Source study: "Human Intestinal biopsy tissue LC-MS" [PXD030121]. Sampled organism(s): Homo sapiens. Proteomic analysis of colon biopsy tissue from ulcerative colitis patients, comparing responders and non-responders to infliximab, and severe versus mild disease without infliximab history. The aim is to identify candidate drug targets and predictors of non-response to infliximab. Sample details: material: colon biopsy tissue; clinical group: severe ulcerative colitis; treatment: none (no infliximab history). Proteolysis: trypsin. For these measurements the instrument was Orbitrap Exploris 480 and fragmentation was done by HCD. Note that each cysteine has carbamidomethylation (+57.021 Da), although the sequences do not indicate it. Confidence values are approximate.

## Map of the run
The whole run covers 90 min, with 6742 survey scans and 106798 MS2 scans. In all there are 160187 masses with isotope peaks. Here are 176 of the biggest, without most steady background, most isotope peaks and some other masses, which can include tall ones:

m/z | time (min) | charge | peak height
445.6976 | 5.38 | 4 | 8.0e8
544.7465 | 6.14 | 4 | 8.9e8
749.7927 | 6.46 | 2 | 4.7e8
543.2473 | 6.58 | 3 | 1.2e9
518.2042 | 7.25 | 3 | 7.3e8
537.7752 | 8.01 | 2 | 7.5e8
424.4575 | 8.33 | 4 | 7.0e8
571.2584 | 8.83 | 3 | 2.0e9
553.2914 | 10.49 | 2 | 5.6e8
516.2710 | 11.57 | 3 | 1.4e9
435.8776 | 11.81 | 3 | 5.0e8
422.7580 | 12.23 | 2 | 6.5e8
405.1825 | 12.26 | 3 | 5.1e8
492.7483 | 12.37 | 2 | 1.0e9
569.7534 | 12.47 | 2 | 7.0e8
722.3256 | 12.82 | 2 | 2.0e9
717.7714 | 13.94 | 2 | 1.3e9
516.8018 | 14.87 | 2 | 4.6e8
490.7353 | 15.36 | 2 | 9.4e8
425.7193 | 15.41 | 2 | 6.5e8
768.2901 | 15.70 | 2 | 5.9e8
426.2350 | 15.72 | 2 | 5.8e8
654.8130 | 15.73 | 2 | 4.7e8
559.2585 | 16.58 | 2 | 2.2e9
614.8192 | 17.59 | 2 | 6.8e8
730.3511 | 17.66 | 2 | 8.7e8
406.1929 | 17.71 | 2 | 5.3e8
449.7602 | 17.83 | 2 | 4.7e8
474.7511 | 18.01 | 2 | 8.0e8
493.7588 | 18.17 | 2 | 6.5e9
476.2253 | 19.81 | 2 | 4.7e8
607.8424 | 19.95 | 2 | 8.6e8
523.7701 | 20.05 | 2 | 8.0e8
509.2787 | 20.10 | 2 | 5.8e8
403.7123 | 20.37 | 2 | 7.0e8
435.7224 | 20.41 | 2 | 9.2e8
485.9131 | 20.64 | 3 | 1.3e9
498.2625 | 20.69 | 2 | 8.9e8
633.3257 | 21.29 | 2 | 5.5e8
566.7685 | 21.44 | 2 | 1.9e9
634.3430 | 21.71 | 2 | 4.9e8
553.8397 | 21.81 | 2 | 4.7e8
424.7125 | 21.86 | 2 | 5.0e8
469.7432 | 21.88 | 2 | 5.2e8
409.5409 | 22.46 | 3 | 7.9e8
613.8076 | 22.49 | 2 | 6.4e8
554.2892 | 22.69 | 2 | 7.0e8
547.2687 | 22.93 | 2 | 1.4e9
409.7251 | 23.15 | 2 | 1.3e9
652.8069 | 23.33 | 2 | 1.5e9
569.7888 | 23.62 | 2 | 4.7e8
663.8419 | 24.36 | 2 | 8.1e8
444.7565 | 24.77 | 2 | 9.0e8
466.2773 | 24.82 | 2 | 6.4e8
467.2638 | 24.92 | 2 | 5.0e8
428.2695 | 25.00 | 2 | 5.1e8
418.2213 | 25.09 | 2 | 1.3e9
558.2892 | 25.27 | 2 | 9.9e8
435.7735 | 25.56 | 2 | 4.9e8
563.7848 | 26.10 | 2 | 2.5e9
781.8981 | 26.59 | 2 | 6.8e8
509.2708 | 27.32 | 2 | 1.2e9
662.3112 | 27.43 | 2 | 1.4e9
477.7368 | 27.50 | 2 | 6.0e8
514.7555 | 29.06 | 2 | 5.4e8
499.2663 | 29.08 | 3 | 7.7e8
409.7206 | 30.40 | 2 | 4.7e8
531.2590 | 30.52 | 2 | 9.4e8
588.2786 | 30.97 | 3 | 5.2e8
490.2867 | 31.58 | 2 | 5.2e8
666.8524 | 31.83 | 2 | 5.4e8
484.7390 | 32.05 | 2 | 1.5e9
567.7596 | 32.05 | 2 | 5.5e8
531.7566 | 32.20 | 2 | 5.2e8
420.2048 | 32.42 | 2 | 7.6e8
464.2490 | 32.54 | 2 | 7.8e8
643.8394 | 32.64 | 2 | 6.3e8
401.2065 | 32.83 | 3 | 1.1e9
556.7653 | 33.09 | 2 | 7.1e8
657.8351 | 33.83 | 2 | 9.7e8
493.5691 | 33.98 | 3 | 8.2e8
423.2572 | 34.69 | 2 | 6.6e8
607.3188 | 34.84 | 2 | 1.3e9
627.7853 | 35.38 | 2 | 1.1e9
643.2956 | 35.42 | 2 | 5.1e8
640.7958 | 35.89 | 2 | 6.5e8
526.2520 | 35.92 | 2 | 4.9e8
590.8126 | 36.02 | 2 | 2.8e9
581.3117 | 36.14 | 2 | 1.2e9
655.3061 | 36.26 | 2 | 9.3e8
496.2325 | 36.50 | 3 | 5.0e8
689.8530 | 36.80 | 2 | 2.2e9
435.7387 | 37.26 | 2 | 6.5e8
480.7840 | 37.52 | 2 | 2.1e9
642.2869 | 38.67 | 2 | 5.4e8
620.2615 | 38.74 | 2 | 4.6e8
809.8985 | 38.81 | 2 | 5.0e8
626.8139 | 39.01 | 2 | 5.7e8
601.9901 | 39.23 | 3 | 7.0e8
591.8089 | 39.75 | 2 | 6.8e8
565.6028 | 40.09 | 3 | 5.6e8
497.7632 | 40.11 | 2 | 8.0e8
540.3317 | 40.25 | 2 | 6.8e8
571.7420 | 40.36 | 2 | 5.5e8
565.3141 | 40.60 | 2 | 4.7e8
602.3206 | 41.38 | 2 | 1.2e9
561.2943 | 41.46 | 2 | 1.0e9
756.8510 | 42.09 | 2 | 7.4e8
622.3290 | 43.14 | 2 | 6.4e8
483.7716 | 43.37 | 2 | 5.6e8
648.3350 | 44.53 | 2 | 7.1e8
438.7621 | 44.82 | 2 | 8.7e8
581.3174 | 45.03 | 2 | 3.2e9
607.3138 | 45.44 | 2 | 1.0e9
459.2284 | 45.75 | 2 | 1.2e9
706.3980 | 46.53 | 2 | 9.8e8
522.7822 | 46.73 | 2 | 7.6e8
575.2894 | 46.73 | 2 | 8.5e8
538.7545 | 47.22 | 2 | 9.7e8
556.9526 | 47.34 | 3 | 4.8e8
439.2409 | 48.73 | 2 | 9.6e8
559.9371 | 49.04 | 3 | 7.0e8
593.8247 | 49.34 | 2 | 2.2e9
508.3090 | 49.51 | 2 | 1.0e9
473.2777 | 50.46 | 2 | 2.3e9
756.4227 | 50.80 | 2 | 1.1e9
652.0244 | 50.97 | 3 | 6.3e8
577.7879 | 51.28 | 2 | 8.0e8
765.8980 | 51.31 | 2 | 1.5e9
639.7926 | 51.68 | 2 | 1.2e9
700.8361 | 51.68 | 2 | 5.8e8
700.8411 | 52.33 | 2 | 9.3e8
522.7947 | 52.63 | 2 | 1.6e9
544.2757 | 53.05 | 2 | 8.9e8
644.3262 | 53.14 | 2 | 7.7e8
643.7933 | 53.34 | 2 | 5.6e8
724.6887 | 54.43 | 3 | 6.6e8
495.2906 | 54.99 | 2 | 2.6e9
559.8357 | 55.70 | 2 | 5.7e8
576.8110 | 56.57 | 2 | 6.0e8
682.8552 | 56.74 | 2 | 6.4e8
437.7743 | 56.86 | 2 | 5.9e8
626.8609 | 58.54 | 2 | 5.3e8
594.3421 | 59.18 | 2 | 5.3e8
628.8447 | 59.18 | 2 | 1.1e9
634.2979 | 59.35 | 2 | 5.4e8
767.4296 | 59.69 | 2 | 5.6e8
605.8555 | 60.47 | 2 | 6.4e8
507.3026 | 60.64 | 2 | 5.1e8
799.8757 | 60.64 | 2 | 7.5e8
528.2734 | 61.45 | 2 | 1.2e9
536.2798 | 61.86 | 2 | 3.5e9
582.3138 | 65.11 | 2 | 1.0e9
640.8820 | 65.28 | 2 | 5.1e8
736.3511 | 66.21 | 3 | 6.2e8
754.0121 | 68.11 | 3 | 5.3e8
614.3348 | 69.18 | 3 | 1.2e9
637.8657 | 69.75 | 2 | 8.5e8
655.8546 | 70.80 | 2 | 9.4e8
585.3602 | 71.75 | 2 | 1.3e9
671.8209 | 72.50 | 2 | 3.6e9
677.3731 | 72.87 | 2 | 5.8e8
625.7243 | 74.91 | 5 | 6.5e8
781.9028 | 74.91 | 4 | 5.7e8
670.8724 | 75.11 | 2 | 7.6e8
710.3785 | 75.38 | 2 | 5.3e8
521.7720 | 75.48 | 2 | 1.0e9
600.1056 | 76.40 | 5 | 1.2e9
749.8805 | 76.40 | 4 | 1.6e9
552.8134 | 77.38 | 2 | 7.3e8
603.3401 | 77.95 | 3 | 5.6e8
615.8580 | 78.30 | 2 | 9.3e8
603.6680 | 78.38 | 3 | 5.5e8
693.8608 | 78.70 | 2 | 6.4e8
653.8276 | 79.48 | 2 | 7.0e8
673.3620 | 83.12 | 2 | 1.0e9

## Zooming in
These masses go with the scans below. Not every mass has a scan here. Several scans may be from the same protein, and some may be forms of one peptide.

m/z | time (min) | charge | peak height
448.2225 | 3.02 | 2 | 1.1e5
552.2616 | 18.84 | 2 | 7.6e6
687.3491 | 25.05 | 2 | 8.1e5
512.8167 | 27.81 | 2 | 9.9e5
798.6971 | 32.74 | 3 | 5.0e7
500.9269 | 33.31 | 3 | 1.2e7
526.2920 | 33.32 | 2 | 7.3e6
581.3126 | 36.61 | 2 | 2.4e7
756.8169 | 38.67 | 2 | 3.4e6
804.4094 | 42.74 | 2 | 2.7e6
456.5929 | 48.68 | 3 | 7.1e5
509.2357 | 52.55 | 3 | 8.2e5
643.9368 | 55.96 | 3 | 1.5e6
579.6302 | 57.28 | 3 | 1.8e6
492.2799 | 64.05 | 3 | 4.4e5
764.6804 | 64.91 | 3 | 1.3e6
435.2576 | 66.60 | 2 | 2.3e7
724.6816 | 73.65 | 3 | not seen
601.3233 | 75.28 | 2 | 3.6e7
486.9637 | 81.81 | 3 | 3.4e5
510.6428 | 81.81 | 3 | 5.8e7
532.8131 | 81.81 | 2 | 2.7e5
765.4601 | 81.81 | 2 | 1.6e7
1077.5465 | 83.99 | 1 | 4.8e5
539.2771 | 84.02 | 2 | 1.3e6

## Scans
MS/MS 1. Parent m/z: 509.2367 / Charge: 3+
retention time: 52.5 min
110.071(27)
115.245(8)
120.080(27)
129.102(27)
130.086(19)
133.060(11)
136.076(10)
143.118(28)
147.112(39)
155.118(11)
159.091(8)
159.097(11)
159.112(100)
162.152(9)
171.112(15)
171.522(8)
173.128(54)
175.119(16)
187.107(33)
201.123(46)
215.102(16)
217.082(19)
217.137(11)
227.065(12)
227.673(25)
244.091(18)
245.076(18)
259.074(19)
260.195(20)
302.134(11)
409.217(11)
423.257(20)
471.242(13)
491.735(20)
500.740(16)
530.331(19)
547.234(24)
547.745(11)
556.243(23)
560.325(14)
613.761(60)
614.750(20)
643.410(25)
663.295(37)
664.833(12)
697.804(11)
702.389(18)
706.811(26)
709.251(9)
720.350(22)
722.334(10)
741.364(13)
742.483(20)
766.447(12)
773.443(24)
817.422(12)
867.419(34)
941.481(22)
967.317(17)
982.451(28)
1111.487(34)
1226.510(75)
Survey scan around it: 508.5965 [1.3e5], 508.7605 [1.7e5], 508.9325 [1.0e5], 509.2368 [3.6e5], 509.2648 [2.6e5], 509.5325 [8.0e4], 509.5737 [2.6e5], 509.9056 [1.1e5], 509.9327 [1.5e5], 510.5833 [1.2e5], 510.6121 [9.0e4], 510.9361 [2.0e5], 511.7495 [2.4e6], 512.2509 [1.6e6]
Hits:
- LSVDEDFCHYLK: near certain, 99%
Source protein: Transmembrane protein 87B (TMEM87B, Q96K49)
Explained peaks: imm(H) 110.071, imm(F) 120.080, y(1)-H2O 129.102, y(1)-NH3 130.086, imm(Y) 136.076, y(1) 147.112, int. SV-CO 159.112, a(2) 173.128, int. SV 187.107, b(2) 201.123, int. VD 215.102, int. DE-CO 217.082, int. DE-H2O 227.065, int. DE 245.076, y(2) 260.195, int. SVD 302.134, y(3) 423.257, y(7)^2 491.735, y(8)-H2O^2 547.234, y(8)-NH3^2 547.745, y(8)^2 556.243, y(4) 560.325, y(9)^2 613.761, y(10)^2 663.295, y(11)-H2O^2 697.804, y(11)^2 706.811, y(5) 720.350, y(6) 867.419, y(7) 982.451, y(8) 1111.487, y(9) 1226.510

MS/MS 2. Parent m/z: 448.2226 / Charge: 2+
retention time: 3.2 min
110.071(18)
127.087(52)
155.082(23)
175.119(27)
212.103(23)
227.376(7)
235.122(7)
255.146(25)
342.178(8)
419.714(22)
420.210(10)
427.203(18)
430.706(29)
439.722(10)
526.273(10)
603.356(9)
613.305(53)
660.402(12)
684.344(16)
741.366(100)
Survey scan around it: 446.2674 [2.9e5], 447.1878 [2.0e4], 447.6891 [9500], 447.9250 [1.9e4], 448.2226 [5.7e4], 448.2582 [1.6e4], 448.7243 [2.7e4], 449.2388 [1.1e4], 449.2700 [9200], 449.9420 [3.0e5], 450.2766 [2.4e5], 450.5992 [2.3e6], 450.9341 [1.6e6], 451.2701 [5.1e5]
Hits:
- GPGASVHDR: near certain, 99%
Source protein: Large proline-rich protein BAG6 (BAG6, P46379)
Explained peaks: imm(H) 110.071, a(2) 127.087, b(2) 155.082, y(1) 175.119, b(3) 212.103, y(8)^2 419.714, y(3) 427.203, y(4) 526.273, y(5) 613.305, y(6) 684.344, y(7) 741.366

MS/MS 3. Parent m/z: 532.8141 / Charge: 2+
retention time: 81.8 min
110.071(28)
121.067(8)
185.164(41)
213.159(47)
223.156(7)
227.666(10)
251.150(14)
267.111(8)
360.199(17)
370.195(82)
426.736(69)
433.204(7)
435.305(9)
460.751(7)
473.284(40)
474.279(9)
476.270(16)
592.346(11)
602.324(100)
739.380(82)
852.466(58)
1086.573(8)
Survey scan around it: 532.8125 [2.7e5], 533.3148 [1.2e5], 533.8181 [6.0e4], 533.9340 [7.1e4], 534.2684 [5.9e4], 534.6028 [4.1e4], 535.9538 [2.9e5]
Hits:
- LVLHELGAGR: near certain, 99%
Source protein: Thymidine phosphorylase (TYMP, P19971)
Explained peaks: imm(H) 110.071, a(2) 185.164, b(2) 213.159, int. LH-CO 223.156, int. LH 251.150, y(4) 360.199, y(7)^2 370.195, y(8)^2 426.736, y(5) 473.284, y(9)^2 476.270, b(5) 592.346, y(6) 602.324, y(7) 739.380, y(8) 852.466

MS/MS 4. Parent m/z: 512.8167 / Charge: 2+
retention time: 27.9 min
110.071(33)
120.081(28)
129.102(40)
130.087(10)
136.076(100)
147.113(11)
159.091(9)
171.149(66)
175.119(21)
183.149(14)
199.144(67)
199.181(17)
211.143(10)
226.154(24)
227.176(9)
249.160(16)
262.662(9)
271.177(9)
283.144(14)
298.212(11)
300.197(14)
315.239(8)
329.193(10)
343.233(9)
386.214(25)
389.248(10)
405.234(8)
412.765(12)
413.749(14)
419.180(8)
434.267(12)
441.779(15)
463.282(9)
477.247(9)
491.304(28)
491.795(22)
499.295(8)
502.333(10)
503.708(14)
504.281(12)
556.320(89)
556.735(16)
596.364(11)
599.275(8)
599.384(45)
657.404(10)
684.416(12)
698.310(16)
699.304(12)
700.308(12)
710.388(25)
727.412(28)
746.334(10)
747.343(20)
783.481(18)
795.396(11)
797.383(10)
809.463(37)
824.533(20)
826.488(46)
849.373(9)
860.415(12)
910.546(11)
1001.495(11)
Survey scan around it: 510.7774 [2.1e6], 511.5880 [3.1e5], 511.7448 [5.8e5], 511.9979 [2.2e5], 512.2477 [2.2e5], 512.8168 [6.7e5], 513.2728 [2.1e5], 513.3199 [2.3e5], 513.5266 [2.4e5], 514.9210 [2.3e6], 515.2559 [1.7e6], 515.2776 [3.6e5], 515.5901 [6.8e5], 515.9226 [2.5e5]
Hits:
- VVVK[Carbamyl]GLGPGR: very likely, 90%
Source protein: Small ribosomal subunit protein uS11m (MRPS11, P82912)
Explained peaks: a(2) 171.149, y(1) 175.119, b(2) 199.144, b(3) 298.212, y(3) 329.193, y(4) 386.214, y(8)-NH3^2 405.234, y(8)^2 413.749, y(9)^2 463.282, y(5) 499.295, y(6) 556.320, y(7)-NH3 710.388, y(8)-NH3 809.463, y(8) 826.488

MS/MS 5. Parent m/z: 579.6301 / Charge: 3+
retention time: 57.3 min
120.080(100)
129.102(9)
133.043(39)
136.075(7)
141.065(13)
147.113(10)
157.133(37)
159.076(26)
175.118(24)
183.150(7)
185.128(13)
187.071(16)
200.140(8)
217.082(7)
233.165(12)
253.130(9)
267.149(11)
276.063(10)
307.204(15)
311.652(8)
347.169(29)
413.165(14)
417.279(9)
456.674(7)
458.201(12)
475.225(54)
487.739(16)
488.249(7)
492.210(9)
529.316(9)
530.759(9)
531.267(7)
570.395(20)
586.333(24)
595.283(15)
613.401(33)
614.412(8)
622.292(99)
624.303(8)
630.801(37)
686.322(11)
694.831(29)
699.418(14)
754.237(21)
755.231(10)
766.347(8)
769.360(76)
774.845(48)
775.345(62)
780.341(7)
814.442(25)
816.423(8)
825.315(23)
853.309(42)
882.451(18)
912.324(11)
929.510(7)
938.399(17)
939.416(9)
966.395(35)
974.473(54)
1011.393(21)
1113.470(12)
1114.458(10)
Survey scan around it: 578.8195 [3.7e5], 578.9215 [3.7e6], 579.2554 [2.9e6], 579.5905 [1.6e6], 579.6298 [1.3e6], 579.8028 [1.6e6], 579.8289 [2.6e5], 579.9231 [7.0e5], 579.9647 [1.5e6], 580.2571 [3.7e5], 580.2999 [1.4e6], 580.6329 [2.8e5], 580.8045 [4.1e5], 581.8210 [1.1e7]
Hits:
- TDDCHPWVLPVVK[Carbamyl]K: long shot, 35%
Source protein: Aspartate aminotransferase, cytoplasmic (GOT1, P17174), if the peptide is right
Explained peaks: y(1)-H2O 129.102, imm(C(cam)) 133.043, y(1) 147.113, b(2) 217.082, y(5)^2 307.204, y(3) 417.279, b(7)^2 456.674, y(5) 613.401, b(7) 912.324, b(8) 1011.393

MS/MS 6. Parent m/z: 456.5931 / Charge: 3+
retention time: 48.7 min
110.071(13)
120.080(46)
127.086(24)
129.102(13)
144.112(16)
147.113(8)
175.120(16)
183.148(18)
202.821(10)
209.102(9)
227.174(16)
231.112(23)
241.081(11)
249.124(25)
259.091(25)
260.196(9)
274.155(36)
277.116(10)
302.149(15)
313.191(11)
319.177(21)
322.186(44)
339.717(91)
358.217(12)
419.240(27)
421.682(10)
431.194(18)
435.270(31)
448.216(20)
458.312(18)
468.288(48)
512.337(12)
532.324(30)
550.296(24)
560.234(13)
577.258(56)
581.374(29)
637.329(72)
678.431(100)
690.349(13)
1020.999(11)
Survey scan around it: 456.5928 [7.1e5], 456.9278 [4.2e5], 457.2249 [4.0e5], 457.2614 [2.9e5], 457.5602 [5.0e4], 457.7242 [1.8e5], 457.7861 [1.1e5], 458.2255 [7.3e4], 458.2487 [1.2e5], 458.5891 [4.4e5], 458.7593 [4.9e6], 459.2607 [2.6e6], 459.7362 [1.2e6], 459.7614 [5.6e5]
Hits:
- [Carbamyl]-KFEEIPIAHIK: toss-up, 45%
- K[Carbamyl]FEEIPIAHIK: toss-up, 40%
These differ only in where the modification sits.
Source protein: Small ribosomal subunit protein uS11m (MRPS11, P82912)
Explained peaks for the first candidate: imm(H) 110.071, imm(F) 120.080, y(1)-H2O 129.102, a(1) 144.112, y(1) 147.113, int. AH 209.102, int. EE-H2O 241.081, int. FE-CO 249.124, int. EE 259.091, y(2) 260.196, int. FE 277.116, b(2)-NH3 302.149, b(2) 319.177, int. IAH 322.186, y(6)^2 339.717, int. PIAH 419.240, b(3)-NH3 431.194, int. IAHI 435.270, b(3) 448.216, y(4) 468.288, int. PIAHI 532.324, b(4)-NH3 560.234, b(4) 577.258, y(5) 581.374, y(6) 678.431, b(5) 690.349

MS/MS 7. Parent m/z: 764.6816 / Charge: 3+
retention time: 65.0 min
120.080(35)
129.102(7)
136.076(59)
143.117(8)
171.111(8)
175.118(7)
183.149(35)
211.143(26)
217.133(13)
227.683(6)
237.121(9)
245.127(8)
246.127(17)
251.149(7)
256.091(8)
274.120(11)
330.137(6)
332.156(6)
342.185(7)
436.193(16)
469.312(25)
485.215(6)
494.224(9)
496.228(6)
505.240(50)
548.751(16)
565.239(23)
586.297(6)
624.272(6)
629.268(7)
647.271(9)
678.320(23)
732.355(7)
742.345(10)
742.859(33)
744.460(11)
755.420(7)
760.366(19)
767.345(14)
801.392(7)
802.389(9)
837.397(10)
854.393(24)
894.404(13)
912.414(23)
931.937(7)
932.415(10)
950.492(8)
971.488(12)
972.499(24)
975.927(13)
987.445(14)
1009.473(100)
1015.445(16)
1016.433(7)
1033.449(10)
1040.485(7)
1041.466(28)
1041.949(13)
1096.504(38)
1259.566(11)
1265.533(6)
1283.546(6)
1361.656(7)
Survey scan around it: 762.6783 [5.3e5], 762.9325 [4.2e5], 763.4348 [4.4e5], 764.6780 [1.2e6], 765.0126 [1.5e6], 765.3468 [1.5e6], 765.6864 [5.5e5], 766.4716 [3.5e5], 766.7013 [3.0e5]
Hits:
- CLTQSGIN[Deamidated]GTYSPFSLETCR: very likely, 95%
Source protein: Grancalcin (GCA, P28676)
Explained peaks: imm(F) 120.080, imm(Y) 136.076, int. GI-CO 143.117, int. GI 171.111, y(1) 175.118, int. PF-CO 217.133, int. PF 245.127, a(2) 246.127, b(2) 274.120, y(3) 436.193, b(4)-H2O 485.215, y(8)-H2O^2 496.228, y(8)^2 505.240, y(9)^2 548.751, y(4) 565.239, b(6)-H2O 629.268, b(6) 647.271, y(5) 678.320, b(7)-H2O 742.345, b(7) 760.366, y(7)-H2O 894.404, y(7) 912.414, b(9) 932.415, y(8) 1009.473, b(10)-H2O 1015.445, b(10)-NH3 1016.433, b(10) 1033.449, y(9) 1096.504, y(10) 1259.566, b(12)-H2O 1265.533, b(12) 1283.546

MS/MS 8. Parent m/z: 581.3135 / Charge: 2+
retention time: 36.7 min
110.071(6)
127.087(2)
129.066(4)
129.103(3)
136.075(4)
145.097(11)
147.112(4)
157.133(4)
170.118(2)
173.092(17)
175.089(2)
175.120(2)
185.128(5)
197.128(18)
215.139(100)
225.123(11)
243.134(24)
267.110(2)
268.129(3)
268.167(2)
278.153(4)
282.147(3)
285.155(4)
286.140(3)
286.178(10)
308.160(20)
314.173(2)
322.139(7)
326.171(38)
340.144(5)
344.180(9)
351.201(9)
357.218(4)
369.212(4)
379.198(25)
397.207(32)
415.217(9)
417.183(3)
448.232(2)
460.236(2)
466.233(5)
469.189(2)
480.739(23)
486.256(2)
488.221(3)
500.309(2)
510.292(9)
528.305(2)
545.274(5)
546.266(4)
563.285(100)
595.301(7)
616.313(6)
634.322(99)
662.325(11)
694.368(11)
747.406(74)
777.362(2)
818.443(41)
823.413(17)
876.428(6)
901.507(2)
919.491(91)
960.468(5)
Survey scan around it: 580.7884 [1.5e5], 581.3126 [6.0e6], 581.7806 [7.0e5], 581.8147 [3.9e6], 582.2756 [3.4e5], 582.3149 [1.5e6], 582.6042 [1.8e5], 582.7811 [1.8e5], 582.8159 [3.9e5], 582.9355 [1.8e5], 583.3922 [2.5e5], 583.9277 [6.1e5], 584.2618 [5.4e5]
Hits:
- EITALAPSTMK: near certain, 99%
Source protein: Actin, cytoplasmic 1 (ACTB, P60709) (or a close relative)
Explained peaks: y(1)-H2O 129.103, int. TA-CO 145.097, y(1) 147.112, int. AL-CO 157.133, int. TA 173.092, int. AL 185.128, a(2) 215.139, b(2)-H2O 225.123, b(2) 243.134, int. PST-H2O 268.129, int. ITA-H2O 268.167, y(2) 278.153, y(5)^2 282.147, int. PST 286.140, int. ITA 286.178, b(3)-H2O 326.171, b(3) 344.180, int. LAPS 369.212, y(3) 379.198, b(4)-H2O 397.207, b(4) 415.217, int. PSTM 417.183, y(4) 466.233, a(5) 500.309, b(5)-H2O 510.292, b(5) 528.305, y(5)-H2O 545.274, y(5) 563.285, y(6)-H2O 616.313, y(6) 634.322, y(7) 747.406, y(8) 818.443, y(9) 919.491

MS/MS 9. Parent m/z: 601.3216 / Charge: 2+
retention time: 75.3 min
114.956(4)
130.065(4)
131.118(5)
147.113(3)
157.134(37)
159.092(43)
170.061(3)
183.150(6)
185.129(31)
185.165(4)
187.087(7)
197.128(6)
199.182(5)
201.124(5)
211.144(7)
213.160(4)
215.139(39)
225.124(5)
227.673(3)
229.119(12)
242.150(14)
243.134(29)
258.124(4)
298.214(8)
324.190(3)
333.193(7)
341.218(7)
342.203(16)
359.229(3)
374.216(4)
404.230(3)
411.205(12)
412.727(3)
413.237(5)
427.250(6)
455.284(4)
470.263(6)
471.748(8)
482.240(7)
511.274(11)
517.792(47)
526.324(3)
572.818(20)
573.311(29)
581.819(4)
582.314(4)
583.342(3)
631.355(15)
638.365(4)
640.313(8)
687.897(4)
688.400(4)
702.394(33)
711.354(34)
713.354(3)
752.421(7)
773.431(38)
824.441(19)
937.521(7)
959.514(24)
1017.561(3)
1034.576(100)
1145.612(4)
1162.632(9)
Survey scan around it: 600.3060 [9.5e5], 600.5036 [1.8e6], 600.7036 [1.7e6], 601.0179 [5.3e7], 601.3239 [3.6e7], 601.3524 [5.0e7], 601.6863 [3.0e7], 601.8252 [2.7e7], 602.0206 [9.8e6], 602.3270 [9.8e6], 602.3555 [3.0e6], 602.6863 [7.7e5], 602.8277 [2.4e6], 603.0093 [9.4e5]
Hits:
- ELWAALNAWK: near certain, 99%
Source protein: Grancalcin (GCA, P28676)
Explained peaks: y(1) 147.113, imm(W) 159.092, a(2) 215.139, b(2)-H2O 225.124, b(2) 243.134, y(2) 333.193, y(3) 404.230, b(3)-H2O 411.205, y(8)-NH3^2 471.748, b(4)-H2O 482.240, y(5) 631.355, y(6) 702.394, y(7) 773.431, y(8) 959.514
Another precursor seems to contribute: ALIEVLQPLIAEHQAR, 3+, precursor 601.02. Ions: b(2) 185.129, b(3) 298.214, y(3) 374.216, y(4) 511.274, b(5) 526.324, y(5) 640.313, y(6) 711.354, y(7) 824.441, y(8) 937.521, y(9) 1034.576, y(10) 1162.632

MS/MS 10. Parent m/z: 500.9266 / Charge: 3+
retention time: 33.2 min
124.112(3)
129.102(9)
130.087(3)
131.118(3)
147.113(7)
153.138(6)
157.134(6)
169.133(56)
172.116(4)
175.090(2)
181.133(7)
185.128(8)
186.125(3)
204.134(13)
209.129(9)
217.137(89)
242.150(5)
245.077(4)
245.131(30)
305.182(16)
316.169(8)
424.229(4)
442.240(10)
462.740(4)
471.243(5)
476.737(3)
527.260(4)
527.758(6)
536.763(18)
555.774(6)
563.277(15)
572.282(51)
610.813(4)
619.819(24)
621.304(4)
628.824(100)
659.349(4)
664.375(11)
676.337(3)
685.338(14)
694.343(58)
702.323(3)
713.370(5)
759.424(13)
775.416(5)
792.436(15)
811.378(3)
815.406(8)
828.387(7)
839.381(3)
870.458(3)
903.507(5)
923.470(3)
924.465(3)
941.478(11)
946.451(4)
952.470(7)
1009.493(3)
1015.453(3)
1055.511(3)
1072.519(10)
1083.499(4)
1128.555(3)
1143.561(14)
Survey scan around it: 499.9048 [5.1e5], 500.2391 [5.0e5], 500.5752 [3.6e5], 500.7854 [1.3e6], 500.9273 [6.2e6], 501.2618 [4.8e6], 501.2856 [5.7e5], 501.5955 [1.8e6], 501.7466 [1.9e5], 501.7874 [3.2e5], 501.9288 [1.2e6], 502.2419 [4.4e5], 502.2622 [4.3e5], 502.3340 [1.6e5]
Hits:
- IMIAMLDRDHTGK: near certain, 99%
Source protein: Grancalcin (GCA, P28676)
Explained peaks: y(1)-H2O 129.102, y(1)-NH3 130.087, y(1) 147.113, int. IA-CO 157.134, int. IA 185.128, y(2)-H2O 186.125, y(2) 204.134, a(2) 217.137, b(2) 245.131, y(3) 305.182, int. MIA 316.169, y(4)-H2O 424.229, y(4) 442.240, y(8)^2 471.243, y(9)-H2O^2 527.758, y(9)^2 536.763, y(10)-H2O^2 563.277, y(10)^2 572.282, y(11)-H2O^2 619.819, y(11)^2 628.824, y(12)-H2O^2 685.338, y(12)^2 694.343, y(6) 713.370, y(7) 828.387, y(8)-H2O 923.470, y(8) 941.478, y(9) 1072.519, y(10) 1143.561

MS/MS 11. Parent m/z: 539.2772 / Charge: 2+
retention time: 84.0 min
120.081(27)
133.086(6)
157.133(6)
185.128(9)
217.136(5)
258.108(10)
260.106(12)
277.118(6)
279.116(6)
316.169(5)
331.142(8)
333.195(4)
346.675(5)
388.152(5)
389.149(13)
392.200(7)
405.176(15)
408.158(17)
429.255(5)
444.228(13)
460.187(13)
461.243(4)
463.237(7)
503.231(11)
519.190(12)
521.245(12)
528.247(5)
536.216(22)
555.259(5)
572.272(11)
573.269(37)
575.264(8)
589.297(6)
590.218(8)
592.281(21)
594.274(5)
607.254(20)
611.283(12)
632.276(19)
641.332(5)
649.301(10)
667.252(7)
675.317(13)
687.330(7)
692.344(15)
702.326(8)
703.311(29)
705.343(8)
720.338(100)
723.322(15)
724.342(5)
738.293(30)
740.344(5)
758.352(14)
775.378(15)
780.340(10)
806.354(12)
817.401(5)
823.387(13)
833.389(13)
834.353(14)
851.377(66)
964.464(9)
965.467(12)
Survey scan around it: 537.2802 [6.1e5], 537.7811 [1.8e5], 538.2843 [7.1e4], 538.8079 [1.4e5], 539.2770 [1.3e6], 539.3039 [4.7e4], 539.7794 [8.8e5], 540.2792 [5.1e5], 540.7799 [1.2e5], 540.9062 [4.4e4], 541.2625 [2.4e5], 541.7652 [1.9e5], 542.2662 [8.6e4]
Relative to scan 10, the neutral mass is about 423.22 Da lighter. Shifted by that mass: scan 10's y(7) to 405.176 (y(3) here), y(9) to 649.301 (y(5) here), y(10) to 720.338 (y(6) here).
Hits:
- IMIAMLDRD: very likely, 90%
- IIMAMLDRD: long shot, 5%
The peaks leave doubt about the order of one residue pair.
Source protein: Grancalcin (GCA, P28676)
Explained peaks for the first candidate: a(2) 217.136, int. MIA 316.169, y(3)-NH3 388.152, y(3) 405.176, b(4) 429.255, y(5)-NH3 632.276, y(5) 649.301, y(6)-H2O 702.326, y(6)-NH3 703.311, y(6) 720.338, y(8) 964.464

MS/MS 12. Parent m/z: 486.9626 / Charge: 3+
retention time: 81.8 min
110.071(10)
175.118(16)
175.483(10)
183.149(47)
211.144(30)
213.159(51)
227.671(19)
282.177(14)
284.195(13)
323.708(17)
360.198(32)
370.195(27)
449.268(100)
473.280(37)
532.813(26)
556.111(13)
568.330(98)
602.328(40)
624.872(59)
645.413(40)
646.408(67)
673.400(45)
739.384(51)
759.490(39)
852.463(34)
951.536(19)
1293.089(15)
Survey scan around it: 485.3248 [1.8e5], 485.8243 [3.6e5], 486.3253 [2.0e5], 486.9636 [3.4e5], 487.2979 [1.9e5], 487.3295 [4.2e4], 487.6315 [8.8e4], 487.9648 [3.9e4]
Compared with scan 3, this peptide measures about 394.25 Da heavier. The two peak together, so the shorter may have broken off the longer in the ion source. The peaks in common include that scan's y(4), y(5), y(6), y(7), y(7)^2 and y(8). Moved by the same mass, divided by the ion's charge: scan 3's y(9)^2 to 673.400 (y(13)^2 here).
Hits:
- LPLALVLHELGAGR: near certain, 99%
Source protein: Thymidine phosphorylase (TYMP, P19971)
Explained peaks: imm(H) 110.071, y(1) 175.118, a(2) 183.149, b(2) 211.144, int. LV 213.159, int. ALV 284.195, y(4) 360.198, y(7)^2 370.195, y(13)^3 449.268, y(5) 473.280, y(10)^2 532.813, y(11)^2 568.330, y(6) 602.328, y(12)^2 624.872, y(13)^2 673.400, y(7) 739.384, y(8) 852.463, y(9) 951.536

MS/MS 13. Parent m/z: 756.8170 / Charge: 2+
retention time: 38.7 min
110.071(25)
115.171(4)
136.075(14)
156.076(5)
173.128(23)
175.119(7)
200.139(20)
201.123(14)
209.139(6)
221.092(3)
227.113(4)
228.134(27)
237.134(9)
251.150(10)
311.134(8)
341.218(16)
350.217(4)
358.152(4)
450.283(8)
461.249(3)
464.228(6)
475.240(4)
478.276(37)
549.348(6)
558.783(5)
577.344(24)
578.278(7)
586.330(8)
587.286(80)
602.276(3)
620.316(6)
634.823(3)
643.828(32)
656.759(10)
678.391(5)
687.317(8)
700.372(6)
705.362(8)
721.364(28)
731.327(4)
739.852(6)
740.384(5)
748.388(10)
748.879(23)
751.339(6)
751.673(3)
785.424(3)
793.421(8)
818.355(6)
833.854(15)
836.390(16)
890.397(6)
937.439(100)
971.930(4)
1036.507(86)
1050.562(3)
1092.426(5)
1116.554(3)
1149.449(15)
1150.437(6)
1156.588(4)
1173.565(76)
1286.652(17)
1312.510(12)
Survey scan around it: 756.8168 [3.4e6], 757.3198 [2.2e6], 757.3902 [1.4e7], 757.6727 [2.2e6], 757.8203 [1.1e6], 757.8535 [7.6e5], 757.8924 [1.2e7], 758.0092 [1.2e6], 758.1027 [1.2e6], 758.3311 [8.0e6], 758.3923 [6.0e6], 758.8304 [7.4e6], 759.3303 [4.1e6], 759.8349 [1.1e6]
Hits:
- TVYGGGCSEMLMAH: near certain, 98%
Source protein: T-complex protein 1 subunit beta (CCT2, P78371)
Explained peaks: imm(H) 110.071, imm(Y) 136.075, y(1) 156.076, a(2) 173.128, b(2) 201.123, y(2) 227.113, y(3) 358.152, y(5) 602.276, y(12)^2 656.759, y(6) 731.327, y(7) 818.355, y(10) 1092.426, y(11) 1149.449, y(12) 1312.510

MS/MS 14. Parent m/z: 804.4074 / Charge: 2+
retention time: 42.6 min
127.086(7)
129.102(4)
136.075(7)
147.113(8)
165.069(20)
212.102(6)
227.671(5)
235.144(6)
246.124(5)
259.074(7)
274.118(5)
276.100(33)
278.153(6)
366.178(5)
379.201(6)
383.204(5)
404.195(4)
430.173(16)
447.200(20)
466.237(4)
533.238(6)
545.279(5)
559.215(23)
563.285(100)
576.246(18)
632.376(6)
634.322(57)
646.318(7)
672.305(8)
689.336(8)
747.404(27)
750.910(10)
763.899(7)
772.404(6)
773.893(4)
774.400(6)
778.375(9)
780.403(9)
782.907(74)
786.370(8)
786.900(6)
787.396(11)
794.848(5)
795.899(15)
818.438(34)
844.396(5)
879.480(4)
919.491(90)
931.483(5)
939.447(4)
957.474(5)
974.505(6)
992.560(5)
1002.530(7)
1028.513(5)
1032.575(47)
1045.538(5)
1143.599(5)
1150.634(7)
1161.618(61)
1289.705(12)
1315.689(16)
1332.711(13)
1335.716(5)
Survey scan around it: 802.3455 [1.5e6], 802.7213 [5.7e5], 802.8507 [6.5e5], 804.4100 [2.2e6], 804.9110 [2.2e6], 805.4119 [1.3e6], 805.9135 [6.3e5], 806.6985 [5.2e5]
Compared with scan 8, the neutral mass is about 446.19 Da heavier. Shared peaks include that scan's y(2), y(3), y(4), y(5), y(6), y(7), y(8) and y(9). Moved by the same mass: scan 8's b(2) to 689.336 (b(5) here), b(5) to 974.505 (b(8) here).
Hits:
- M[Oxidation]QK[Carbamyl]EITALAPSTMK: very likely, 90%
Source protein: Actin, cytoplasmic 1 (ACTB, P60709) (or a close relative)
Explained peaks: y(1)-H2O 129.102, y(1) 147.113, b(2)-CH4SO 212.102, b(2)-NH3 259.074, b(2) 276.100, y(2) 278.153, y(3) 379.201, b(3)-CH4SO 383.204, b(3)-NH3 430.173, b(3) 447.200, y(4) 466.237, y(5)-H2O 545.279, b(4)-NH3 559.215, y(5) 563.285, b(4) 576.246, y(6) 634.322, b(5)-NH3 672.305, b(5) 689.336, y(7) 747.404, precursor-NH3^2 795.899, y(8) 818.438, b(7)-NH3 844.396, y(9) 919.491, b(8)-NH3 957.474, b(8) 974.505, b(9)-NH3 1028.513, y(10) 1032.575, b(9) 1045.538, y(11)-H2O 1143.599, y(11) 1161.618, y(12)-NH3 1315.689, y(12) 1332.711

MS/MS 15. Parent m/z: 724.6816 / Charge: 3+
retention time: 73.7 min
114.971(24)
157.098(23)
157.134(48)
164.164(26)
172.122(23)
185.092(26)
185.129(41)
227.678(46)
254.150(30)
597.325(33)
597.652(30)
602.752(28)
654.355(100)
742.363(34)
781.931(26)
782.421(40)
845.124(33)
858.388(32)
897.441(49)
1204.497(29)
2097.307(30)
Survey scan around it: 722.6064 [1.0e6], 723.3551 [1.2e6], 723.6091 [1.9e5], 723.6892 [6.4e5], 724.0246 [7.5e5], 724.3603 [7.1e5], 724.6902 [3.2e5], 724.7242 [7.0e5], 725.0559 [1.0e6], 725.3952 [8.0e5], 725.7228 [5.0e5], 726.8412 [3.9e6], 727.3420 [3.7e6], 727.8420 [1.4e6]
Hits:
- ALEVEEALLCM[Oxidation]DGAGPPDLR: very likely, 90%
Source protein: Thymidine phosphorylase (TYMP, P19971)
Explained peaks: a(2) 157.134, b(2) 185.129, y(5) 597.325, y(11)^2 602.752, y(6) 654.355, b(7) 742.363, y(8) 782.421, y(9) 897.441, y(11) 1204.497

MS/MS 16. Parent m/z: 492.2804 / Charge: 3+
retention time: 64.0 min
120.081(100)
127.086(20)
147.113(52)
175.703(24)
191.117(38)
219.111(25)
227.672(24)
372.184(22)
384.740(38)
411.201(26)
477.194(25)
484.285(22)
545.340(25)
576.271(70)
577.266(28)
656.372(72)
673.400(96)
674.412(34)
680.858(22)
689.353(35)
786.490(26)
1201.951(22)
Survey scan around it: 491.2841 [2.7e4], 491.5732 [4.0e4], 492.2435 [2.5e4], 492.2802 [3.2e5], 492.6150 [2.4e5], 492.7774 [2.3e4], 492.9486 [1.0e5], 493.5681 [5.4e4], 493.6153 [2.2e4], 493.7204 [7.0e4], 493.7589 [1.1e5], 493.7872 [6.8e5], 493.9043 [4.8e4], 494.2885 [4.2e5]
Hits:
- FAVEEIIQK[Carbamyl]QVK: very likely, 90%
Source protein: Latexin (LXN, Q9BS40)
Explained peaks: imm(F) 120.081, y(1) 147.113, a(2) 191.117, b(2) 219.111, y(4) 545.340, b(5) 576.271, y(5)-NH3 656.372, y(5) 673.400, b(6) 689.353, y(6) 786.490

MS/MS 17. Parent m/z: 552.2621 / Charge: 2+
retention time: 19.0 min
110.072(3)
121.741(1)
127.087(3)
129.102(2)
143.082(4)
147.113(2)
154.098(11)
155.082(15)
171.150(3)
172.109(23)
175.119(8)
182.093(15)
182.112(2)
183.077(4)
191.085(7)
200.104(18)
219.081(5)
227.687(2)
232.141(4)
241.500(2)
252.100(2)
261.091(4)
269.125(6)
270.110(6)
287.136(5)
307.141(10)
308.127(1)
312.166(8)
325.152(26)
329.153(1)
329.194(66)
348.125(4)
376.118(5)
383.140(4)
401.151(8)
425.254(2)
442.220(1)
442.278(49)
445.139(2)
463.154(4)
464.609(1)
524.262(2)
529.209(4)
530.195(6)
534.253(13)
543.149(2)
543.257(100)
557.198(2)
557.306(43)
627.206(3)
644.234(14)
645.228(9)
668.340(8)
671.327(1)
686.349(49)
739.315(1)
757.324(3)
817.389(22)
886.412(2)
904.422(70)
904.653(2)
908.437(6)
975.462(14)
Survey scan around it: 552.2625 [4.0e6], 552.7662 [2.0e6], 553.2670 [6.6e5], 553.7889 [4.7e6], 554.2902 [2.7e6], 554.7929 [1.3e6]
Hits:
- QASMEDIPGR: near certain, 99%
Source protein: Latexin (LXN, Q9BS40)
Explained peaks: int. PG-CO 127.087, int. PG 155.082, a(2) 172.109, y(1) 175.119, b(2)-H2O 182.093, b(2)-NH3 183.077, int. SM-CO 191.085, b(2) 200.104, int. SM 219.081, y(2) 232.141, int. ME 261.091, b(3)-H2O 269.125, b(3)-NH3 270.110, b(3) 287.136, y(3)-NH3 312.166, y(3) 329.194, int. SME 348.125, int. MED 376.118, b(4)-NH3 401.151, y(4)-NH3 425.254, y(4) 442.278, int. SMED 463.154, b(5)-H2O 529.209, b(5)-NH3 530.195, precursor-H2O^2 543.257, y(5) 557.306, b(6)-H2O 644.234, y(6)-H2O 668.340, y(6) 686.349, b(7)-H2O 757.324, y(7) 817.389, y(8)-H2O 886.412, y(8) 904.422, y(9) 975.462

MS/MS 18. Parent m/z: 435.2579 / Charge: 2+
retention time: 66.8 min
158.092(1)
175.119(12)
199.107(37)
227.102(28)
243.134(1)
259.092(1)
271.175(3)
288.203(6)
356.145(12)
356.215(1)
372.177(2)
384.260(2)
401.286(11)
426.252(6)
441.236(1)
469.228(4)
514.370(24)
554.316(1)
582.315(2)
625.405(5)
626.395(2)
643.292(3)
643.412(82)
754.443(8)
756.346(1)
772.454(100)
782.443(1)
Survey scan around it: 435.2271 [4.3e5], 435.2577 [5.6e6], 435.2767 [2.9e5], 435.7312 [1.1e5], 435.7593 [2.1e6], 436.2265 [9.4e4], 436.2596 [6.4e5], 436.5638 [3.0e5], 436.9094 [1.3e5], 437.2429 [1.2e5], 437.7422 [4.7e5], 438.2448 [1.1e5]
Hits:
- Q[Deamidated]LPELIR: likely, 70%
Source protein: Thymidine phosphorylase (TYMP, P19971) (or a close relative), if the peptide is right
Explained peaks: y(1)-NH3 158.092, y(1) 175.119, b(2) 243.134, y(2)-NH3 271.175, y(2) 288.203, y(3)-NH3 384.260, y(3) 401.286, precursor-H2O^2 426.252, a(4) 441.236, b(4) 469.228, a(5) 554.316, b(5) 582.315

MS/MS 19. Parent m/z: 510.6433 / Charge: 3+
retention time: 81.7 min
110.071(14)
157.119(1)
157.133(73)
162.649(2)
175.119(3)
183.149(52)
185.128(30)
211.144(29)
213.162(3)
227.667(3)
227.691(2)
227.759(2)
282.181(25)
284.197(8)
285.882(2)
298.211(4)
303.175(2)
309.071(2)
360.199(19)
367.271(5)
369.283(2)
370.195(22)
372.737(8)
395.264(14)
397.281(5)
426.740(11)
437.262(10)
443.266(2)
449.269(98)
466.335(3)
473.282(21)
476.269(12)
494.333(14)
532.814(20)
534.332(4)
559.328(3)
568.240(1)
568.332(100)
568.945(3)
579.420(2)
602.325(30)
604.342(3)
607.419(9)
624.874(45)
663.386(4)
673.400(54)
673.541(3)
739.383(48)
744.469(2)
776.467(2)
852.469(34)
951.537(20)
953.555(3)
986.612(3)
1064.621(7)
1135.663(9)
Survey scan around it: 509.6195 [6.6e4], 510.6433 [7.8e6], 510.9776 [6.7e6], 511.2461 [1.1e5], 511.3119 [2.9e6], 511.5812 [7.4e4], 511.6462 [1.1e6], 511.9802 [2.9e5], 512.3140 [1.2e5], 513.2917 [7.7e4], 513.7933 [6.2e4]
Against scan 12, this peptide measures about 71.04 Da heavier. The two peak together, so the shorter may have broken off the longer in the ion source. The peaks in common include scan 12's y(7)^2, y(8), y(9), y(10)^2, y(11)^2, y(12)^2, y(13)^2 and y(13)^3. Shifted by that mass: that scan's b(2) to 282.181 (b(3) here).
Hits:
- ALPLALVLHELGAGR: near certain, 99%
Source protein: Thymidine phosphorylase (TYMP, P19971)
Explained peaks: imm(H) 110.071, a(2) 157.133, y(1) 175.119, int. LP-CO 183.149, b(2) 185.128, int. LP 211.144, int. LV 213.162, b(3) 282.181, int. ALV 284.197, int. LAL 298.211, y(3) 303.175, y(4) 360.199, a(4) 367.271, y(7)^2 370.195, b(4) 395.264, int. LALV 397.281, y(8)^2 426.740, y(13)^3 449.269, y(5) 473.282, y(9)^2 476.269, int. PLALV 494.333, y(10)^2 532.814, y(11)-H2O^2 559.328, y(11)^2 568.332, y(6) 602.325, int. PLALVL 607.419, y(12)^2 624.874, y(13)^2 673.400, y(7) 739.383, y(8) 852.469, y(9) 951.537, y(10) 1064.621, y(11) 1135.663

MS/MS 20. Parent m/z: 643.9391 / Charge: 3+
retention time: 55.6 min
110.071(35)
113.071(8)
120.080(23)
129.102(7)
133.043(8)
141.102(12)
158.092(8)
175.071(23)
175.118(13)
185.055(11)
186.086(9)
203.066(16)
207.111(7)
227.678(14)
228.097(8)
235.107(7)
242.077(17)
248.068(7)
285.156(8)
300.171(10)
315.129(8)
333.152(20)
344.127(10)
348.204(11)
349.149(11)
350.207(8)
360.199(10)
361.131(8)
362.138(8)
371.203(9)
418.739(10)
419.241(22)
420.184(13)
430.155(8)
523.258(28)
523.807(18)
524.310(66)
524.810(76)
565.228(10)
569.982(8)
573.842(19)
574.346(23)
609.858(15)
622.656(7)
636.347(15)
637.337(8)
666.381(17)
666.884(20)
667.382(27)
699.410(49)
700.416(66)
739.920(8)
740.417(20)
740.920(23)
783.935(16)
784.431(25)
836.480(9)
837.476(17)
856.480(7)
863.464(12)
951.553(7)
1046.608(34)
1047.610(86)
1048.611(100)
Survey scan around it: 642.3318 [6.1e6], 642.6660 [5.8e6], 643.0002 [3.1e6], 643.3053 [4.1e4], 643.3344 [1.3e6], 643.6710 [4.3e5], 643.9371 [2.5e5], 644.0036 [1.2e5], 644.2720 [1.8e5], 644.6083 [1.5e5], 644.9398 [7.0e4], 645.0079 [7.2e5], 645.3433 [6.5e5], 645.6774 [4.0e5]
Hits: unidentified

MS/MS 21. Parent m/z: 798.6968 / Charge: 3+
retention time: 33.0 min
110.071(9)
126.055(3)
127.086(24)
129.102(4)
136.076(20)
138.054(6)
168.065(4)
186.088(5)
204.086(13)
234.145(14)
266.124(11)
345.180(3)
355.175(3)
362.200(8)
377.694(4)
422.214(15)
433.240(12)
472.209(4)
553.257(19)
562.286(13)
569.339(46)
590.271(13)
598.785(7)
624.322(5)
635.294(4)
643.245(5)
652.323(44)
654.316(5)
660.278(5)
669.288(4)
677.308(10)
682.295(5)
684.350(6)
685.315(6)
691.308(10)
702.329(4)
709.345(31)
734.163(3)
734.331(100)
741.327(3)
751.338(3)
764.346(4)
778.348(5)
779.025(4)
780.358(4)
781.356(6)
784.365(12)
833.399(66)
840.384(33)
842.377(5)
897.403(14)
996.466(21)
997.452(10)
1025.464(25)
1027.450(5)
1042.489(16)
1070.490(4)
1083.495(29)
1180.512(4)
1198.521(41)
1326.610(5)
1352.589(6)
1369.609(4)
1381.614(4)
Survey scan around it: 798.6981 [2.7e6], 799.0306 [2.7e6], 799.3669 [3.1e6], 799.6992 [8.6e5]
Hits:
- HQGVMVGMGQK[Carbamyl]DSYVGDEAQSK: very likely, 90%
Source protein: Actin, cytoplasmic 1 (ACTB, P60709) (or a close relative)
Explained peaks: imm(H) 110.071, y(1)-H2O 129.102, imm(Y) 136.076, int. QG 186.088, y(2) 234.145, b(2) 266.124, y(3)-NH3 345.180, b(7)^2 355.175, y(3) 362.200, b(4) 422.214, y(4) 433.240, b(5) 553.257, y(5) 562.286, b(11)-NH3^2 590.271, b(11)^2 598.785, b(6)-NH3 635.294, b(6) 652.323, y(6)-NH3 660.278, y(6) 677.308, y(12)^2 685.315, b(13)-NH3^2 691.308, b(7) 709.345, y(7) 734.331, y(8) 833.399, b(8) 840.384, b(9) 897.403, y(9) 996.466, b(10) 1025.464, y(10) 1083.495, y(11)-H2O 1180.512, y(11) 1198.521, y(12)-NH3 1352.589, y(12) 1369.609

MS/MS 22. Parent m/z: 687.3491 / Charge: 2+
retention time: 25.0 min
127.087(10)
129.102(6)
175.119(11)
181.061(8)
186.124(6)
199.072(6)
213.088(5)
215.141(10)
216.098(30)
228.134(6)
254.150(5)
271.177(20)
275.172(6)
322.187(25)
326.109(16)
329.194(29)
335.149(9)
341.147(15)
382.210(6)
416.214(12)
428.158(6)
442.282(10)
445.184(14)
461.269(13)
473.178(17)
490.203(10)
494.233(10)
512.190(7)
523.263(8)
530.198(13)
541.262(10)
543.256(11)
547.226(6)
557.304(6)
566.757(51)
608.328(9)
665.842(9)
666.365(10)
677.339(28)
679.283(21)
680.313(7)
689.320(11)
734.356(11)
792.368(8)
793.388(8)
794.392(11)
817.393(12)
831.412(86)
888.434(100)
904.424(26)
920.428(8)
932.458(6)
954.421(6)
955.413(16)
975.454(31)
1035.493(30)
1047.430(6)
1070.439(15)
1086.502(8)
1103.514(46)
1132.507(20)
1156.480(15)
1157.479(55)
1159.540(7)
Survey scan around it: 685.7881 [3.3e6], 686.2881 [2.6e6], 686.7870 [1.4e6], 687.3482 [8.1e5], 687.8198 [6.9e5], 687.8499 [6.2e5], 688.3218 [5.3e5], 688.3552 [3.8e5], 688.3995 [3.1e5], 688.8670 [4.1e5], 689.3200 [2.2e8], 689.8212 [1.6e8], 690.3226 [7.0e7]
Relative to scan 17, this peptide measures about 270.17 Da heavier. Recurring here: that scan's y(1), y(3), y(4), y(8) and y(9). Moved by the same mass: scan 17's b(3) to 557.304 (b(5) here).
Hits:
- VK[Carbamyl]QASMEDIPGR: likely, 80%
- [Carbamyl]-VKQASMEDIPGR: long shot, 5%
These differ only in where the modification sits.
Source protein: Latexin (LXN, Q9BS40)
Explained peaks for the first candidate: y(1) 175.119, b(2)-NH3 254.150, b(2) 271.177, y(3) 329.194, b(3)-NH3 382.210, y(4) 442.282, y(10)-H2O^2 543.256, b(5) 557.304, b(7) 817.393, y(8) 904.424, y(9) 975.454, y(10)-NH3 1086.502, y(10) 1103.514

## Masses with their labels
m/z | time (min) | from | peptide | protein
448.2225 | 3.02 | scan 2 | GPGASVHDR | BAG6
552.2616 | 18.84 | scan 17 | QASMEDIPGR | LXN
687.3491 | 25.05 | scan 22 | VK[Carbamyl]QASMEDIPGR (site uncertain) | LXN
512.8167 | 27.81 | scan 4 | VVVK[Carbamyl]GLGPGR | MRPS11
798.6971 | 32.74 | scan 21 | HQGVMVGMGQK[Carbamyl]DSYVGDEAQSK | ACTB (or a close relative)
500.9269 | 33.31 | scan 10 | IMIAMLDRDHTGK | GCA
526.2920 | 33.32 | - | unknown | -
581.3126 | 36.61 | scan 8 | EITALAPSTMK | ACTB (or a close relative)
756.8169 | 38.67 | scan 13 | TVYGGGCSEMLMAH | CCT2
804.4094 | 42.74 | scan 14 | M[Oxidation]QK[Carbamyl]EITALAPSTMK | ACTB (or a close relative)
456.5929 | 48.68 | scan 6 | [Carbamyl]-KFEEIPIAHIK (site uncertain) | MRPS11
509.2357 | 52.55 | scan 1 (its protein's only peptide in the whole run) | LSVDEDFCHYLK | TMEM87B (rests on one peptide)
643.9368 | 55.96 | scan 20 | unknown | -
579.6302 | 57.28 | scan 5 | TDDCHPWVLPVVK[Carbamyl]K (only a guess) | GOT1, if the peptide is right
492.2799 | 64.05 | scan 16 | FAVEEIIQK[Carbamyl]QVK | LXN
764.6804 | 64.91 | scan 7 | CLTQSGIN[Deamidated]GTYSPFSLETCR | GCA
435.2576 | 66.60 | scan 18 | Q[Deamidated]LPELIR (uncertain) | TYMP (or a close relative), if the peptide is right
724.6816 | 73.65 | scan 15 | ALEVEEALLCM[Oxidation]DGAGPPDLR | TYMP
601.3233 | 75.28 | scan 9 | ELWAALNAWK | GCA
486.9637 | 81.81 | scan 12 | LPLALVLHELGAGR | TYMP
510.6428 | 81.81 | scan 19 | ALPLALVLHELGAGR | TYMP
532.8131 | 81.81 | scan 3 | LVLHELGAGR | TYMP
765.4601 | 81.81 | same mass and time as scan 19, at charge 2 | ALPLALVLHELGAGR | TYMP
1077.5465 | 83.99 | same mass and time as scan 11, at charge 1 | IMIAMLDRD | GCA
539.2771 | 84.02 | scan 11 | IMIAMLDRD | GCA

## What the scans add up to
- Scans 3, 12, 15 and 19: 4 peptides of Thymidine phosphorylase (TYMP, P19971). These scans cover residues 284-303 and 394-408 of its 482 residues. Scan 18 may belong here too.
- Scans 4 and 6: 2 peptides of Small ribosomal subunit protein uS11m (MRPS11, P82912). These scans cover residues 79-89 and 149-158 of its 194 residues.
- Scans 7, 9, 10 and 11: 4 peptides of Grancalcin (GCA, P28676). These scans cover residues 76-108 and 116-125 of its 217 residues.
- Scans 8, 14 and 21: 3 peptides of Actin, cytoplasmic 1 (ACTB, P60709). These scans cover residues 40-61 and 313-326 of its 375 residues. Each could also come from a close relative.
- Scans 16, 17 and 22: 3 peptides of Latexin (LXN, Q9BS40). These scans cover residues 37-48 and 56-67 of its 222 residues.